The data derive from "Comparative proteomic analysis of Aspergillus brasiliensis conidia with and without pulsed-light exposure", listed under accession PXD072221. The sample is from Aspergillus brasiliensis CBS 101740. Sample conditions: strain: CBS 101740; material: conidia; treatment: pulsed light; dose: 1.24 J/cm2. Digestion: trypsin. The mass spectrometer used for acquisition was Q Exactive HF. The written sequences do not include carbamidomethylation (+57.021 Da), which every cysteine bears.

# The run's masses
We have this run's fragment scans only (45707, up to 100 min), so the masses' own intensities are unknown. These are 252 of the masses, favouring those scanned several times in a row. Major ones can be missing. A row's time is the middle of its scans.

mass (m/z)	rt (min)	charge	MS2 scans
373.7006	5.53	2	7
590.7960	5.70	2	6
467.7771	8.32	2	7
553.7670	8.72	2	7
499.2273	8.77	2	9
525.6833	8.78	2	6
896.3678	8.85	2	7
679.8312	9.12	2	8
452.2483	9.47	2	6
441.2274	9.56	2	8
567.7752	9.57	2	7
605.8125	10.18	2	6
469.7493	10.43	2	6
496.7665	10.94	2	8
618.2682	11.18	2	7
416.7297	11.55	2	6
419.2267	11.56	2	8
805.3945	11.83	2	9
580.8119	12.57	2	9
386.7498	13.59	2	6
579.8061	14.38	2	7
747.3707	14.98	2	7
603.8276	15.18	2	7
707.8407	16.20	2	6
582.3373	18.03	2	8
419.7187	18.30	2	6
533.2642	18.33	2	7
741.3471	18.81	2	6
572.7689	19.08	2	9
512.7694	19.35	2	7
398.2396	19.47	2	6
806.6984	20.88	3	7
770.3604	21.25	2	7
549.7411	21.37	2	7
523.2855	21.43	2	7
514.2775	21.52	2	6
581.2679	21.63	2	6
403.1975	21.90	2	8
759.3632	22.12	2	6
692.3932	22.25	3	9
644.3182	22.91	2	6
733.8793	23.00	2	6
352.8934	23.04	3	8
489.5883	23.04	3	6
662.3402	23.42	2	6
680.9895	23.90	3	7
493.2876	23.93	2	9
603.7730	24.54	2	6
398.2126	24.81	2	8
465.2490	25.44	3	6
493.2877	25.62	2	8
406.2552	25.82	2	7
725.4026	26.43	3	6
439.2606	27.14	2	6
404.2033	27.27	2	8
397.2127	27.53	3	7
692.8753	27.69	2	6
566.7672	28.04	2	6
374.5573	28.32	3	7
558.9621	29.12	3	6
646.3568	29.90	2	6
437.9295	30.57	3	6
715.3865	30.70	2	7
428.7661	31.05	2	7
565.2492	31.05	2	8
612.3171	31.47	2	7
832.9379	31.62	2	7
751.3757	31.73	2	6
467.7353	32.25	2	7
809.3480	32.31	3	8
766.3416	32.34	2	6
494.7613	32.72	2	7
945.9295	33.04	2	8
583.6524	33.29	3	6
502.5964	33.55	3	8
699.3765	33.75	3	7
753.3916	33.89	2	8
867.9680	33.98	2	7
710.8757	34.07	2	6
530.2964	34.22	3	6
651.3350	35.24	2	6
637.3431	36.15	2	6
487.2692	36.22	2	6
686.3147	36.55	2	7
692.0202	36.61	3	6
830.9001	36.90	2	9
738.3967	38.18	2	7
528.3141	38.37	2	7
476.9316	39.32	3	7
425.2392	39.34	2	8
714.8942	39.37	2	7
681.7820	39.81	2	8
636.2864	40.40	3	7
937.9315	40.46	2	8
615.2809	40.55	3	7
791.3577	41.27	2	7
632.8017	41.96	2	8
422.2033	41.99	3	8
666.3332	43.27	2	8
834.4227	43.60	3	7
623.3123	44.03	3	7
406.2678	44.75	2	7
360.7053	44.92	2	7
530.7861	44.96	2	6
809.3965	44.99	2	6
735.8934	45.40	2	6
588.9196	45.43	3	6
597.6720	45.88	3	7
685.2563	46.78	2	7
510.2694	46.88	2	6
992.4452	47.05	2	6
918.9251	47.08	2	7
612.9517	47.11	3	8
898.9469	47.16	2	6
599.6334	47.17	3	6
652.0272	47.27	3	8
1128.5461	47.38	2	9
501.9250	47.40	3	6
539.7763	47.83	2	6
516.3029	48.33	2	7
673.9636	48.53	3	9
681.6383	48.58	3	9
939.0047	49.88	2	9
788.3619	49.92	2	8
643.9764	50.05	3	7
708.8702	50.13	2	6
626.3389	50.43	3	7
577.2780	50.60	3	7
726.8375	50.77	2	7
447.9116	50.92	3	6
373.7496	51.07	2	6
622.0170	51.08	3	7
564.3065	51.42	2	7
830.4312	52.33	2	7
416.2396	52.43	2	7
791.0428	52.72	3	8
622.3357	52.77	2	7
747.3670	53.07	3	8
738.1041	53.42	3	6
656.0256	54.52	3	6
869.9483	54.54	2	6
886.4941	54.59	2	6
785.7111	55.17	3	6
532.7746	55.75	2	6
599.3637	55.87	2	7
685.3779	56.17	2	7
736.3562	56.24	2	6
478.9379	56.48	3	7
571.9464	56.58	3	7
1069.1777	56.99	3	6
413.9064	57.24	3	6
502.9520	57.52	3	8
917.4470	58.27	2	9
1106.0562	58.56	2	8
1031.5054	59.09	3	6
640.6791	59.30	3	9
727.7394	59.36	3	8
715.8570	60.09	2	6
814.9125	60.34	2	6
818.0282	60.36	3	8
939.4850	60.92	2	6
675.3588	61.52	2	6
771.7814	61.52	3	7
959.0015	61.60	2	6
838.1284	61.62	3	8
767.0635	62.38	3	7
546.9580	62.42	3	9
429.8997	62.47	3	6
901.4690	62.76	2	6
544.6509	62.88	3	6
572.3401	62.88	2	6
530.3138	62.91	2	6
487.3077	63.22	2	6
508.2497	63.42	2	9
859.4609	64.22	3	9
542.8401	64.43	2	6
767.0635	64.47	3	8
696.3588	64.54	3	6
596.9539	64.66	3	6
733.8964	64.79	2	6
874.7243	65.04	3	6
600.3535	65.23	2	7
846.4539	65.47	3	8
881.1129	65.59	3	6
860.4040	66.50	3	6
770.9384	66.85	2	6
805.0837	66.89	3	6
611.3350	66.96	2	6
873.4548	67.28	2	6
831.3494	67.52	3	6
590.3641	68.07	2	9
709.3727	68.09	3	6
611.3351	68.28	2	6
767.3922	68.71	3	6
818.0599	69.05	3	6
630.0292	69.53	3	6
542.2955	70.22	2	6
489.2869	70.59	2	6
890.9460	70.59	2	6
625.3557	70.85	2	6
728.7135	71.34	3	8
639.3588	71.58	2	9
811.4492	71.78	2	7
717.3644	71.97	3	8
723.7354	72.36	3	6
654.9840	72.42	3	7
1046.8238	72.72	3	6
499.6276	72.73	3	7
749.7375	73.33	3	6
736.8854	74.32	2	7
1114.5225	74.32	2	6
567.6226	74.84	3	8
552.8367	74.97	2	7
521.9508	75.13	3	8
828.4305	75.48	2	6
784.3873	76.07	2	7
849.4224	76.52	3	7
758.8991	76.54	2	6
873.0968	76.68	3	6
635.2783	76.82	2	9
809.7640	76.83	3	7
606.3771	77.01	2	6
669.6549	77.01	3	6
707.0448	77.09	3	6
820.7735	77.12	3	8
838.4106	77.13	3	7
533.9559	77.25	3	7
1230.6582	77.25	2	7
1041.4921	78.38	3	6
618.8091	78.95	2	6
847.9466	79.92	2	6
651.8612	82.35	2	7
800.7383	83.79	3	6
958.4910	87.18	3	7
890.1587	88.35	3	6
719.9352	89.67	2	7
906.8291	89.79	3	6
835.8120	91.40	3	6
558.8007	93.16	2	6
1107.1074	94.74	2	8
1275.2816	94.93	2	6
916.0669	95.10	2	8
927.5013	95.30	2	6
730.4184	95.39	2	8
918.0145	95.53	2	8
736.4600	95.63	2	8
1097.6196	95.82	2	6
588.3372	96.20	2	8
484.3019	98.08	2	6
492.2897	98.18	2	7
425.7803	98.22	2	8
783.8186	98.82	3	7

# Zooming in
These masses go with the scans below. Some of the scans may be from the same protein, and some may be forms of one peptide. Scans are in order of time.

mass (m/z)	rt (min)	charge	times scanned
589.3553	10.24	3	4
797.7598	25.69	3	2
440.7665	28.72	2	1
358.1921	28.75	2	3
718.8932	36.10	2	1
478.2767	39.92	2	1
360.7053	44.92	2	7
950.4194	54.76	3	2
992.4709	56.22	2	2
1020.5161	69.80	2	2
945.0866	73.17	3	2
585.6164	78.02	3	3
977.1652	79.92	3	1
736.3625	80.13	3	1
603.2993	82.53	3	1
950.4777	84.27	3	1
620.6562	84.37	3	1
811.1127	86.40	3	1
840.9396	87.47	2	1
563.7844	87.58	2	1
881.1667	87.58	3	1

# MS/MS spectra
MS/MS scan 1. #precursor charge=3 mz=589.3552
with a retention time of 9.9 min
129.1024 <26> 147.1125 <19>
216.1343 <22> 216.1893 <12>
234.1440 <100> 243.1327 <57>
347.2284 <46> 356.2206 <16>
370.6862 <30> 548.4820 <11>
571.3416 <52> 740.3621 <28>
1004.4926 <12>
Assigned peaks: 147.1125 -> y1; 234.1440 -> y2; 347.2284 -> y3; 129.1024 -> y1-H2O; 216.1343 -> y2-H2O
Proposed sequence: KLFPRFTSIVDLLSK at M+2
Conf.: 60%
Other contenders: none of these 40%
Source protein: Non-reducing polyketide synthase albA (albA, A0A1L9UCG2), if the peptide is right

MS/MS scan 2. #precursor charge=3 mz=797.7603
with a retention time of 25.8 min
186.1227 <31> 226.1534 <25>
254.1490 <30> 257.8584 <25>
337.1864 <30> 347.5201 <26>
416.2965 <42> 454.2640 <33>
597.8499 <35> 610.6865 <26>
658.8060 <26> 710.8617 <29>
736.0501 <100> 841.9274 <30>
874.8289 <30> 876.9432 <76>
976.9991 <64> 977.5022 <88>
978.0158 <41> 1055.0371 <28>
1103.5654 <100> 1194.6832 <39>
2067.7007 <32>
Assigned peaks: 416.2965 -> y3; 1194.6832 -> y10; 597.8499 -> y10 2+; 876.9432 -> y15 2+; 976.9991 -> y17 2+; 1055.0371 -> y19 2+; 1103.5654 -> y20 2+; 736.0501 -> y20 3+; 186.1227 -> b2; 226.1534 -> internal KP; 254.1490 -> internal PGV; 454.2640 -> internal PDKL; 977.5022 -> y17 2+ iso1
Proposed sequence: GKPGVTVAQDDEPKNLNPDKLR
Conf.: 90%
Source protein: acetyl-CoA C-acetyltransferase (ASPBRDRAFT_54834, A0A1L9UIZ2)

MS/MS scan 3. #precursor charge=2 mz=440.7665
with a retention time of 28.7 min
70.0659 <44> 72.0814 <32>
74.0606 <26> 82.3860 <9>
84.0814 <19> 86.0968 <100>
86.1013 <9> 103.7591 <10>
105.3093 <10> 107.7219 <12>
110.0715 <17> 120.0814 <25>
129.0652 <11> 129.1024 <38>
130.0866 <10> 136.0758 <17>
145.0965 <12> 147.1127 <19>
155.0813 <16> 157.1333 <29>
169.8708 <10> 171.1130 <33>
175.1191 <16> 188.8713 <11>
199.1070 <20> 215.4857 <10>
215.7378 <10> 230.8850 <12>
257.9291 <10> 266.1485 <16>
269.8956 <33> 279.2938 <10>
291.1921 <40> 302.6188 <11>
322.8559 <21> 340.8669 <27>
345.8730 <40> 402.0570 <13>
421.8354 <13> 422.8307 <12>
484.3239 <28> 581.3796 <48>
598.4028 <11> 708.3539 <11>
Assigned peaks: 175.1191 -> y1; 484.3239 -> y4; 581.3796 -> y5; 291.1921 -> y5 2+; 199.1070 -> b2; 74.0606 -> a1; 171.1130 -> a2; 70.0659 -> Imm-P; 72.0814 -> Imm-V; 86.0968 -> Imm-L/I
Proposed sequence: TPTPPVLR
Conf.: 55%
Other contenders: none of these 45%
Source protein: BRCT domain-containing protein (ASPBRDRAFT_181538, A0A1L9UEA1), if the peptide is right

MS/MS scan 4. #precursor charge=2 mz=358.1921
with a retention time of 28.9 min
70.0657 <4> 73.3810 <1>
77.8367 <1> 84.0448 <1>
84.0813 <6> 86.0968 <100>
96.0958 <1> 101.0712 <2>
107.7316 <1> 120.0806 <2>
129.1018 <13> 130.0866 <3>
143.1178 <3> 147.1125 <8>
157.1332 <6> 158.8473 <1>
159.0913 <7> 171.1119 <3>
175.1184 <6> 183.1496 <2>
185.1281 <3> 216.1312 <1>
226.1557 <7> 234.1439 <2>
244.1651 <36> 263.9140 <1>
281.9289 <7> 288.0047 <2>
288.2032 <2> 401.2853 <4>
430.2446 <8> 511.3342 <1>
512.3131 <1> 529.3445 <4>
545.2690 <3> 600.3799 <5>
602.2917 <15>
Assigned peaks: none made
Proposed sequence: no peptide assigned

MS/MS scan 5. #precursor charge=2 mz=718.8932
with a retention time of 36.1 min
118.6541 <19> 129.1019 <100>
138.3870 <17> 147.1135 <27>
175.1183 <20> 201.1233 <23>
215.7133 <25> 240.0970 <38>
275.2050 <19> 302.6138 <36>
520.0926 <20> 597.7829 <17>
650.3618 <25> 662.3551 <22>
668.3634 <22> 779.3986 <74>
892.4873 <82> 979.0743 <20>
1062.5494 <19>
Assigned peaks: 175.1183 -> y1; 650.3618 -> y6; 779.3986 -> y7; 892.4873 -> y8; 662.3551 -> y12 2+; 201.1233 -> b2
Proposed sequence: LSSEKIEFATVGR
Conf.: 99%
Source protein: Proteasome subunit alpha type (ASPBRDRAFT_50814, A0A1L9V270)

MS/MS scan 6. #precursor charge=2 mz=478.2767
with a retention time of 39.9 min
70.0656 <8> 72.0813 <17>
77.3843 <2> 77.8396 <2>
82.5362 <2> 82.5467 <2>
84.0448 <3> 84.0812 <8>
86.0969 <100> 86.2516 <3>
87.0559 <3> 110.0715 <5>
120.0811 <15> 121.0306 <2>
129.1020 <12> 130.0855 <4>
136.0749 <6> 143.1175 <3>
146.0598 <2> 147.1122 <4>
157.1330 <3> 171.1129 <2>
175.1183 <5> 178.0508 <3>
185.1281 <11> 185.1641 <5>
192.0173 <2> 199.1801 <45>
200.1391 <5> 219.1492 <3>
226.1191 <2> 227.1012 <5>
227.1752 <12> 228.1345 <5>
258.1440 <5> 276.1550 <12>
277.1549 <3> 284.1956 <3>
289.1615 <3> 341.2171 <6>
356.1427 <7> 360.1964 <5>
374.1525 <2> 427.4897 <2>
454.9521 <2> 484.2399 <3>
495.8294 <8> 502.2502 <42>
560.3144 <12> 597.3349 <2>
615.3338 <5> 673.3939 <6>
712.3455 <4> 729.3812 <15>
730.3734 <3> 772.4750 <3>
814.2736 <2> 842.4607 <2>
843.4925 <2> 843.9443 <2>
Assigned peaks: 147.1122 -> y1; 276.1550 -> y2; 502.2502 -> y4; 615.3338 -> y5; 729.3812 -> y6; 842.4607 -> y7; 227.1752 -> b2; 341.2171 -> b3; 129.1020 -> y1-H2O; 130.0855 -> y1-NH3; 258.1440 -> y2-H2O; 484.2399 -> y4-H2O; 712.3455 -> y6-NH3; 199.1801 -> a2; 200.1391 -> internal LN-CO; 227.1012 -> internal PE; 228.1345 -> internal LN; 356.1427 -> internal PEE; 70.0656 -> Imm-P; 84.0448 -> Imm-E-H2O; 84.0812 -> Imm-K-NH3; 86.0969 -> Imm-L/I; 87.0559 -> Imm-N
Proposed sequence: LLNLPEEK
Conf.: 99%
Source protein: acetyl-CoA C-acetyltransferase (ASPBRDRAFT_54834, A0A1L9UIZ2)

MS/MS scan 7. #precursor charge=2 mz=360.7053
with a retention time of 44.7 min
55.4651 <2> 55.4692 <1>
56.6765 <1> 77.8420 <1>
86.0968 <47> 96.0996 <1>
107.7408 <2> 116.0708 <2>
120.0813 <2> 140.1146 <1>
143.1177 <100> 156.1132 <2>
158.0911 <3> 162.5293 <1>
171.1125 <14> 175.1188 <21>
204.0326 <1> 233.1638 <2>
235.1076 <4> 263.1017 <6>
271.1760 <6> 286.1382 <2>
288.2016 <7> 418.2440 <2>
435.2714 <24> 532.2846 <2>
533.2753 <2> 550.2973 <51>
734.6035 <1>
Assigned peaks: none made
Proposed sequence: unknown

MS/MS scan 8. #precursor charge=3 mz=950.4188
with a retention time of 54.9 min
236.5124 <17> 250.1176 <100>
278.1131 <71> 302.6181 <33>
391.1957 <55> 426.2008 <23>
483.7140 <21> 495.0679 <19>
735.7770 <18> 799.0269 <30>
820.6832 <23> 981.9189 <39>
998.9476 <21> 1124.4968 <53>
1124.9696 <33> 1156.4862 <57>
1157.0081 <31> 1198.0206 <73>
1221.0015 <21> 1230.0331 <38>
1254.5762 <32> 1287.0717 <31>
Assigned peaks: 426.2008 -> y6 2+; 483.7140 -> y7 2+; 1156.4862 -> y20 2+; 1230.0331 -> y21 2+; 278.1131 -> b2; 391.1957 -> b3; 1124.4968 -> y20-CH4SO 2+; 1198.0206 -> y21-CH4SO 2+; 1221.0015 -> y21-H2O 2+; 250.1176 -> a2
Proposed sequence: NYIFGGHVAEYM(+15.99)EGLADDDEERFR
Conf.: 60%
Other contenders: none of these 40%
Source protein: Large ribosomal subunit protein uL18 C-terminal eukaryotes domain-containing protein (ASPBRDRAFT_205847, A0A1L9UQ42), if the peptide is right

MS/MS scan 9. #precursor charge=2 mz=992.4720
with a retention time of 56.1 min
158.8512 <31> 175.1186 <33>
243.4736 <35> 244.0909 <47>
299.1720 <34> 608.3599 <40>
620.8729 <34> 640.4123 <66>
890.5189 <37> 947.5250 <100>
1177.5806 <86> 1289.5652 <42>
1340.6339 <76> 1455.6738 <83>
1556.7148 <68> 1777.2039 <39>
Assigned peaks: 175.1186 -> y1; 640.4123 -> y6; 890.5189 -> y8; 947.5250 -> y9; 1177.5806 -> y11; 1340.6339 -> y12; 1455.6738 -> y13; 1556.7148 -> y14; 299.1720 -> b3; 244.0909 -> internal NE
Proposed sequence: LANETDYDDGSYGPVLVR
Conf.: 99%
Source protein: Peroxidase (ASPBRDRAFT_179180, A0A1L9UHG4)

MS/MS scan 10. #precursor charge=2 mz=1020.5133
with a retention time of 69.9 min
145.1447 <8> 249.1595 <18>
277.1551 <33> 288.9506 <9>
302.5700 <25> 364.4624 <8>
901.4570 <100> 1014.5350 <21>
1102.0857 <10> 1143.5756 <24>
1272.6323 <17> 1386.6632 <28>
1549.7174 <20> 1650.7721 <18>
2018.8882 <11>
Assigned peaks: 901.4570 -> y7; 1014.5350 -> y8; 1143.5756 -> y9; 1272.6323 -> y10; 1386.6632 -> y11; 1549.7174 -> y12; 1650.7721 -> y13; 277.1551 -> b2; 249.1595 -> a2
Proposed sequence: YLLTYNEEIPCEQLVR
Conf.: 99%
Source protein: Proteasome subunit alpha type (ASPBRDRAFT_50814, A0A1L9V270)

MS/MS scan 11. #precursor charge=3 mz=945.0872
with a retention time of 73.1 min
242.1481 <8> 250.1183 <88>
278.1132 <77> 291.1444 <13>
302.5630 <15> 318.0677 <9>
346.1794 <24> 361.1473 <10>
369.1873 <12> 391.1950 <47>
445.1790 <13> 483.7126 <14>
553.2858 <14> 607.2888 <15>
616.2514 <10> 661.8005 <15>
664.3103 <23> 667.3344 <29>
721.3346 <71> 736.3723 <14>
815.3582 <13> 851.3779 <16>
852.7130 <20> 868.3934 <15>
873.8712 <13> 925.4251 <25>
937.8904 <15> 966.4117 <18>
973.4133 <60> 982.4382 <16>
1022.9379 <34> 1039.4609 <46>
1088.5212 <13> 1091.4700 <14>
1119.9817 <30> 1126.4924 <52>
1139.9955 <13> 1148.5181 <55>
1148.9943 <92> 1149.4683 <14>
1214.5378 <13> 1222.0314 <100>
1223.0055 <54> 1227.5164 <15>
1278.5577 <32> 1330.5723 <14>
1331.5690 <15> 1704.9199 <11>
Assigned peaks: 736.3723 -> y5; 851.3779 -> y6; 966.4117 -> y7; 483.7126 -> y7 2+; 661.8005 -> y11 2+; 937.8904 -> y15 2+; 973.4133 -> y16 2+; 1022.9379 -> y17 2+; 1091.4700 -> y18 2+; 1119.9817 -> y19 2+; 1148.5181 -> y20 2+; 1222.0314 -> y21 2+; 1278.5577 -> y22 2+; 852.7130 -> y22 3+; 278.1132 -> b2; 391.1950 -> b3; 1088.5212 -> b10; 1139.9955 -> y20-NH3 2+; 868.3934 -> b16-NH3 2+; 925.4251 -> b17-H2O 2+; 250.1183 -> a2; 242.1481 -> internal GLA
Proposed sequence: NYIFGGHVAEYMEGLADDDEERFR
Conf.: 99%
Source protein: Large ribosomal subunit protein uL18 C-terminal eukaryotes domain-containing protein (ASPBRDRAFT_205847, A0A1L9UQ42)

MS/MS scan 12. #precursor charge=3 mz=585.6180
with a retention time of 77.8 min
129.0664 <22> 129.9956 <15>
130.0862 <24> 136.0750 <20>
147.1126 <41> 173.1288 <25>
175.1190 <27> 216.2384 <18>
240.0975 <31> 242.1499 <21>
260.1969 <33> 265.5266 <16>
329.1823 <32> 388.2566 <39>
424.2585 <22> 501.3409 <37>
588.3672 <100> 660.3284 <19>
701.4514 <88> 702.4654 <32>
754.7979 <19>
Assigned peaks: none made
Proposed sequence: unassigned

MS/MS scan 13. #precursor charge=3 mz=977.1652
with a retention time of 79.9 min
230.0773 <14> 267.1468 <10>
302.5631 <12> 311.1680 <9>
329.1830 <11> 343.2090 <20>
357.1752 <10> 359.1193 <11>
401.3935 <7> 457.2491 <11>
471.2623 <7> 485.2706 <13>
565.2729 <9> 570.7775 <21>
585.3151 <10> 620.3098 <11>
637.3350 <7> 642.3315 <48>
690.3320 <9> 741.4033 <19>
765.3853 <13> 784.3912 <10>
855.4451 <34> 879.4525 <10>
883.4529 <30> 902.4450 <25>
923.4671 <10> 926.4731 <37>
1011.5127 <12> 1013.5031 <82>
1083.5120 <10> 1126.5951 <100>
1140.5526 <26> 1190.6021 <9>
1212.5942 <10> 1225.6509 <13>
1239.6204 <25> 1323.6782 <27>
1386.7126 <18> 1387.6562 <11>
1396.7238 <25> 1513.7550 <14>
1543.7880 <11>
Assigned peaks: 343.2090 -> y3; 457.2491 -> y4; 585.3151 -> y5; 642.3315 -> y6; 741.4033 -> y7; 855.4451 -> y8; 926.4731 -> y9; 1013.5031 -> y10; 1126.5951 -> y11; 1225.6509 -> y12; 1396.7238 -> y14; 1543.7880 -> y15; 357.1752 -> b4; 485.2706 -> b5; 784.3912 -> b8; 883.4529 -> b9; 1011.5127 -> b10; 1140.5526 -> b11; 570.7775 -> b11 2+; 1239.6204 -> b12; 620.3098 -> b12 2+; 1386.7126 -> b13; 902.4450 -> b17 2+; 329.1830 -> a4
Proposed sequence: ADGIKPSDVQEVFFGNVLSANVGQNPAR
Conf.: 99%
Source protein: acetyl-CoA C-acetyltransferase (ASPBRDRAFT_54834, A0A1L9UIZ2)

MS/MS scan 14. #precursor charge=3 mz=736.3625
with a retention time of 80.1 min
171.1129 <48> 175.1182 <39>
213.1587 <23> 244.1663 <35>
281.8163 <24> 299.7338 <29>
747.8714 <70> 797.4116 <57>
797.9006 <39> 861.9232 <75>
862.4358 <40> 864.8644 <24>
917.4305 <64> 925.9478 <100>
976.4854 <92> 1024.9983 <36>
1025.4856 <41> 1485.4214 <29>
Assigned peaks: 175.1182 -> y1; 747.8714 -> y12 2+; 797.4116 -> y13 2+; 861.9232 -> y14 2+; 925.9478 -> y15 2+; 976.4854 -> y16 2+; 1024.9983 -> y17 2+; 917.4305 -> y15-NH3 2+
Proposed sequence: GTPTQEVMSEILQFEADRR
Conf.: 90%
Source protein: V-type proton ATPase subunit (ASPBRDRAFT_203601, A0A1L9UW14)

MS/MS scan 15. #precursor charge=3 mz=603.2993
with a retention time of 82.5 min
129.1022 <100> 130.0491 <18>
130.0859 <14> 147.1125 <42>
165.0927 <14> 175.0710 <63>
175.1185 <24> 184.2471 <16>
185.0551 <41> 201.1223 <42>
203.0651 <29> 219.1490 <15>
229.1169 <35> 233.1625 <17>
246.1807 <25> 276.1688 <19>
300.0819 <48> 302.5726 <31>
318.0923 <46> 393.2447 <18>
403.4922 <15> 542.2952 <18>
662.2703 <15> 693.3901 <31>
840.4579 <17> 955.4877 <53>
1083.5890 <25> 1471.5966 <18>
Assigned peaks: 147.1125 -> y1; 246.1807 -> y2; 393.2447 -> y3; 693.3901 -> y6; 840.4579 -> y7; 955.4877 -> y8; 1083.5890 -> y9; 542.2952 -> y9 2+; 203.0651 -> b2; 318.0923 -> b3; 129.1022 -> y1-H2O; 130.0859 -> y1-NH3; 185.0551 -> b2-H2O; 300.0819 -> b3-H2O; 175.0710 -> a2; 201.1223 -> internal DL-CO; 229.1169 -> internal DL; 276.1688 -> internal FK
Proposed sequence: DSDLFFKDFSNVFVK
Conf.: 99%
Source protein: Peroxidase (ASPBRDRAFT_179180, A0A1L9UHG4)

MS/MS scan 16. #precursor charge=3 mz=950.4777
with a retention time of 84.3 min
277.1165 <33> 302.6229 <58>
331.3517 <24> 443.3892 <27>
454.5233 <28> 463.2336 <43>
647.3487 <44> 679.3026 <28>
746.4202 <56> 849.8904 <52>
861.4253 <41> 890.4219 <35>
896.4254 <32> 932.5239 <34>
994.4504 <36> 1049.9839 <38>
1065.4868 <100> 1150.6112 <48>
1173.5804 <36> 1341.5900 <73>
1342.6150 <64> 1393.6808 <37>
Assigned peaks: 463.2336 -> y4; 647.3487 -> y6; 746.4202 -> y7; 932.5239 -> y9; 1150.6112 -> y11; 1393.6808 -> y13; 679.3026 -> b7; 994.4504 -> b10; 1065.4868 -> b11; 1341.5900 -> b13; 861.4253 -> b9-H2O; 1342.6150 -> b26-NH3 2+; 277.1165 -> internal FE
Proposed sequence: HAGVAQDSIDAFEINEAFSVVALANMK at M+2
Conf.: 90%
Source protein: acetyl-CoA C-acetyltransferase (ASPBRDRAFT_54834, A0A1L9UIZ2)

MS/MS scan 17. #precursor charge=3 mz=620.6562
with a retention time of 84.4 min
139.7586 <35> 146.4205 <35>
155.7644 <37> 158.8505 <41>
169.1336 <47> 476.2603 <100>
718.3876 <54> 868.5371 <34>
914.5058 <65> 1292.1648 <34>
Assigned peaks: 476.2603 -> y4; 718.3876 -> y6; 914.5058 -> y8
Proposed sequence: AGLFDEEIAPVELPGFR
Conf.: 60%
Other contenders: none of these 40%
Source protein: acetyl-CoA C-acetyltransferase (ASPBRDRAFT_54834, A0A1L9UIZ2), if the peptide is right

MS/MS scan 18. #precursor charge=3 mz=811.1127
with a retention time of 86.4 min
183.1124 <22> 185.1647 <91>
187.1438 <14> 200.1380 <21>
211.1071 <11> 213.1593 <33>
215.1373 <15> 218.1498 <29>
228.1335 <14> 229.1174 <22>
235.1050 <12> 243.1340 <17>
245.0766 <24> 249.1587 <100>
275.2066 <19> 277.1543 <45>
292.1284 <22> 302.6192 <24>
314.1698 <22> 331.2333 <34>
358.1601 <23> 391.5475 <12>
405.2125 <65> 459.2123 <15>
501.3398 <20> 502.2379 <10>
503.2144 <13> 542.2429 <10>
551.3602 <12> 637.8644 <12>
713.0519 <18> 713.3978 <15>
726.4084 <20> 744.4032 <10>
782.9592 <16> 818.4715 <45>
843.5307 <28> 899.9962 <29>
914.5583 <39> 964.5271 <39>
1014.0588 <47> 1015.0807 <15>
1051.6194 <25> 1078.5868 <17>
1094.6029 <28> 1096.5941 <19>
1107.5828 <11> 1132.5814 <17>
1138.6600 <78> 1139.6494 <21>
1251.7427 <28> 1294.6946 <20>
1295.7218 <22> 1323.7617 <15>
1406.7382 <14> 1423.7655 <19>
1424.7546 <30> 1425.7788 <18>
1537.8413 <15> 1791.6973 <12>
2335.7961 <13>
Assigned peaks: 218.1498 -> y2; 331.2333 -> y3; 501.3398 -> y5; 843.5307 -> y9; 914.5583 -> y10; 1051.6194 -> y11; 1138.6600 -> y12; 1251.7427 -> y13; 726.4084 -> y15 2+; 782.9592 -> y16 2+; 818.4715 -> y17 2+; 899.9962 -> y18 2+; 964.5271 -> y19 2+; 1014.0588 -> y20 2+; 277.1543 -> b2; 405.2125 -> b3; 1107.5828 -> b21 2+; 200.1380 -> y2-H2O; 249.1587 -> a2; 211.1071 -> internal VE-H2O; 215.1373 -> internal LE-CO; 228.1335 -> internal QV; 229.1174 -> internal VE; 235.1050 -> internal YA; 243.1340 -> internal LE; 292.1284 -> internal YQ; 314.1698 -> internal ALE
Proposed sequence: LYQVEYALEAISHAGTALGILAK
Conf.: 99%
Source protein: Proteasome subunit alpha type (ASPBRDRAFT_50814, A0A1L9V270)

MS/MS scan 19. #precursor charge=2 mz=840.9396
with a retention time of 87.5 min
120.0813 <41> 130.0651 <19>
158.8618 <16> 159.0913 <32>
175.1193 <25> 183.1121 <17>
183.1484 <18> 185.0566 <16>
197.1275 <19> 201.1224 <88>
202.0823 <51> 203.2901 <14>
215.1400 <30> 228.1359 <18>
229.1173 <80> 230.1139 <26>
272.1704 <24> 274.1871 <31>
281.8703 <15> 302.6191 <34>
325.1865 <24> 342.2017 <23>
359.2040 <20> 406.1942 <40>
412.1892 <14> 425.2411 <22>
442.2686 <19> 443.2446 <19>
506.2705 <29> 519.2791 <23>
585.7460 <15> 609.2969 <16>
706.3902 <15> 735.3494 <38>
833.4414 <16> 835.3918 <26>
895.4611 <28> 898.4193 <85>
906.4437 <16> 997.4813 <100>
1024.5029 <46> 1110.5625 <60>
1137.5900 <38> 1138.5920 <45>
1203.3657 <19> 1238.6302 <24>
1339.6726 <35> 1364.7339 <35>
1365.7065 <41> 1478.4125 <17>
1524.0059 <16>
Assigned peaks: 406.1942 -> y4; 519.2791 -> y5; 735.3494 -> y7; 898.4193 -> y8; 997.4813 -> y9; 1110.5625 -> y10; 1238.6302 -> y11; 1339.6726 -> y12; 229.1173 -> b2; 342.2017 -> b3; 443.2446 -> b4; 425.2411 -> b4-H2O; 201.1224 -> a2; 197.1275 -> internal IT-H2O; 215.1400 -> internal IT; 230.1139 -> internal TQ; 442.2686 -> internal TQIV
Proposed sequence: DIITQIVYSEISGDK
Conf.: 99%
Source protein: Large ribosomal subunit protein uL18 C-terminal eukaryotes domain-containing protein (ASPBRDRAFT_205847, A0A1L9UQ42)
Further peaks fit a co-eluting peptide: SNLGGLLEEFIFSPR, charge 2, m/z 839.94; its peaks: 175.1193 -> y1; 202.0823 -> b2; 272.1704 -> y2; 359.2040 -> y3; 506.2705 -> y4; 895.4611 -> y7; 1024.5029 -> y8; 1137.5900 -> y9

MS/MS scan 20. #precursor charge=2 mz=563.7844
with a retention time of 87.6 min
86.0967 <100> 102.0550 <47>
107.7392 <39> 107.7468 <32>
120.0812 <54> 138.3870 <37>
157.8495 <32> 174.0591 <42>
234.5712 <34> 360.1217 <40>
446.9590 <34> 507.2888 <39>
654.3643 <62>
Assigned peaks: 507.2888 -> y4; 654.3643 -> y5; 174.0591 -> b1; 360.1217 -> b3; 86.0967 -> Imm-L/I; 102.0550 -> Imm-E; 120.0812 -> Imm-F
Proposed sequence: (+42.01)-MEGLFFNVK
Conf.: 99%
Source protein: V-type proton ATPase subunit (ASPBRDRAFT_203601, A0A1L9UW14)

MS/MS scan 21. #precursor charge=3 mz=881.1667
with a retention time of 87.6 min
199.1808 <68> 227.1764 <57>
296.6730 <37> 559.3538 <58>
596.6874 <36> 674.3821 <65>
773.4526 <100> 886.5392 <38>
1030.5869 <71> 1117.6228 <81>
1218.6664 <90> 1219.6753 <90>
Assigned peaks: 559.3538 -> y5; 674.3821 -> y6; 773.4526 -> y7; 886.5392 -> y8; 1030.5869 -> y10; 1117.6228 -> y11; 1218.6664 -> y12; 227.1764 -> b2; 199.1808 -> a2; 1219.6753 -> y12 iso1
Proposed sequence: LIEFPSVLLPSNITSGSIVDITVAR
Conf.: 90%
Source protein: BRCT domain-containing protein (ASPBRDRAFT_181538, A0A1L9UEA1)

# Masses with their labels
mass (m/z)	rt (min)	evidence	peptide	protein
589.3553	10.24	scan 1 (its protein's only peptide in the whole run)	KLFPRFTSIVDLLSK at M+2 (uncertain)	albA, if the peptide is right (rests on one peptide)
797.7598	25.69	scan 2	GKPGVTVAQDDEPKNLNPDKLR	acetyl-CoA C-acetyltransferase (A0A1L9UIZ2)
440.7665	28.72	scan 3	TPTPPVLR (uncertain)	BRCT domain-containing protein (A0A1L9UEA1), if the peptide is right
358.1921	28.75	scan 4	unknown	-
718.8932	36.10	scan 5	LSSEKIEFATVGR	Proteasome subunit alpha type (A0A1L9V270)
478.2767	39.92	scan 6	LLNLPEEK	acetyl-CoA C-acetyltransferase (A0A1L9UIZ2)
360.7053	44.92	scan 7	unknown	-
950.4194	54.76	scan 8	NYIFGGHVAEYM(+15.99)EGLADDDEERFR (uncertain)	Large ribosomal subunit protein uL18 C-terminal eukaryotes domain-containing protein (A0A1L9UQ42), if the peptide is right
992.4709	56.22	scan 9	LANETDYDDGSYGPVLVR	Peroxidase (A0A1L9UHG4)
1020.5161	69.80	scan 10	YLLTYNEEIPCEQLVR	Proteasome subunit alpha type (A0A1L9V270)
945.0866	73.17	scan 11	NYIFGGHVAEYMEGLADDDEERFR	Large ribosomal subunit protein uL18 C-terminal eukaryotes domain-containing protein (A0A1L9UQ42)
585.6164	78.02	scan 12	unknown	-
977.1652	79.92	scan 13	ADGIKPSDVQEVFFGNVLSANVGQNPAR	acetyl-CoA C-acetyltransferase (A0A1L9UIZ2)
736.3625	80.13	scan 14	GTPTQEVMSEILQFEADRR	V-type proton ATPase subunit (A0A1L9UW14)
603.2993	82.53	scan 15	DSDLFFKDFSNVFVK	Peroxidase (A0A1L9UHG4)
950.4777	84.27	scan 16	HAGVAQDSIDAFEINEAFSVVALANMK at M+2	acetyl-CoA C-acetyltransferase (A0A1L9UIZ2)
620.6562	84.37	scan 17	AGLFDEEIAPVELPGFR (uncertain)	acetyl-CoA C-acetyltransferase (A0A1L9UIZ2), if the peptide is right
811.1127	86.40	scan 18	LYQVEYALEAISHAGTALGILAK	Proteasome subunit alpha type (A0A1L9V270)
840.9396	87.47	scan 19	DIITQIVYSEISGDK	Large ribosomal subunit protein uL18 C-terminal eukaryotes domain-containing protein (A0A1L9UQ42)
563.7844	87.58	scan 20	(+42.01)-MEGLFFNVK	V-type proton ATPase subunit (A0A1L9UW14)
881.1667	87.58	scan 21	LIEFPSVLLPSNITSGSIVDITVAR	BRCT domain-containing protein (A0A1L9UEA1)

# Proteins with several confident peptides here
- Scans 2, 6, 13 and 16: 4 peptides of acetyl-CoA C-acetyltransferase (ASPBRDRAFT_54834, A0A1L9UIZ2). These scans cover residues 44-71, 213-234 and 308-342 of its 399 residues. Scan 17 may belong here too.
- Scans 5, 10 and 18: 3 peptides of Proteasome subunit alpha type (ASPBRDRAFT_50814, A0A1L9V270). These scans cover residues 18-40, 97-112 and 205-217 of its 255 residues.
- Scans 9 and 15: 2 peptides of Peroxidase (ASPBRDRAFT_179180, A0A1L9UHG4). These scans cover residues 106-123 and 330-344 of its 563 residues.
- Scans 11 and 19: 2 peptides of Large ribosomal subunit protein uL18 C-terminal eukaryotes domain-containing protein (ASPBRDRAFT_205847, A0A1L9UQ42). These scans cover residues 63-77 and 204-227 of its 304 residues. Scan 8 may belong here too.
- Scans 14 and 20: 2 peptides of V-type proton ATPase subunit (ASPBRDRAFT_203601, A0A1L9UW14). These scans cover residues 1-9 and 201-219 of its 362 residues.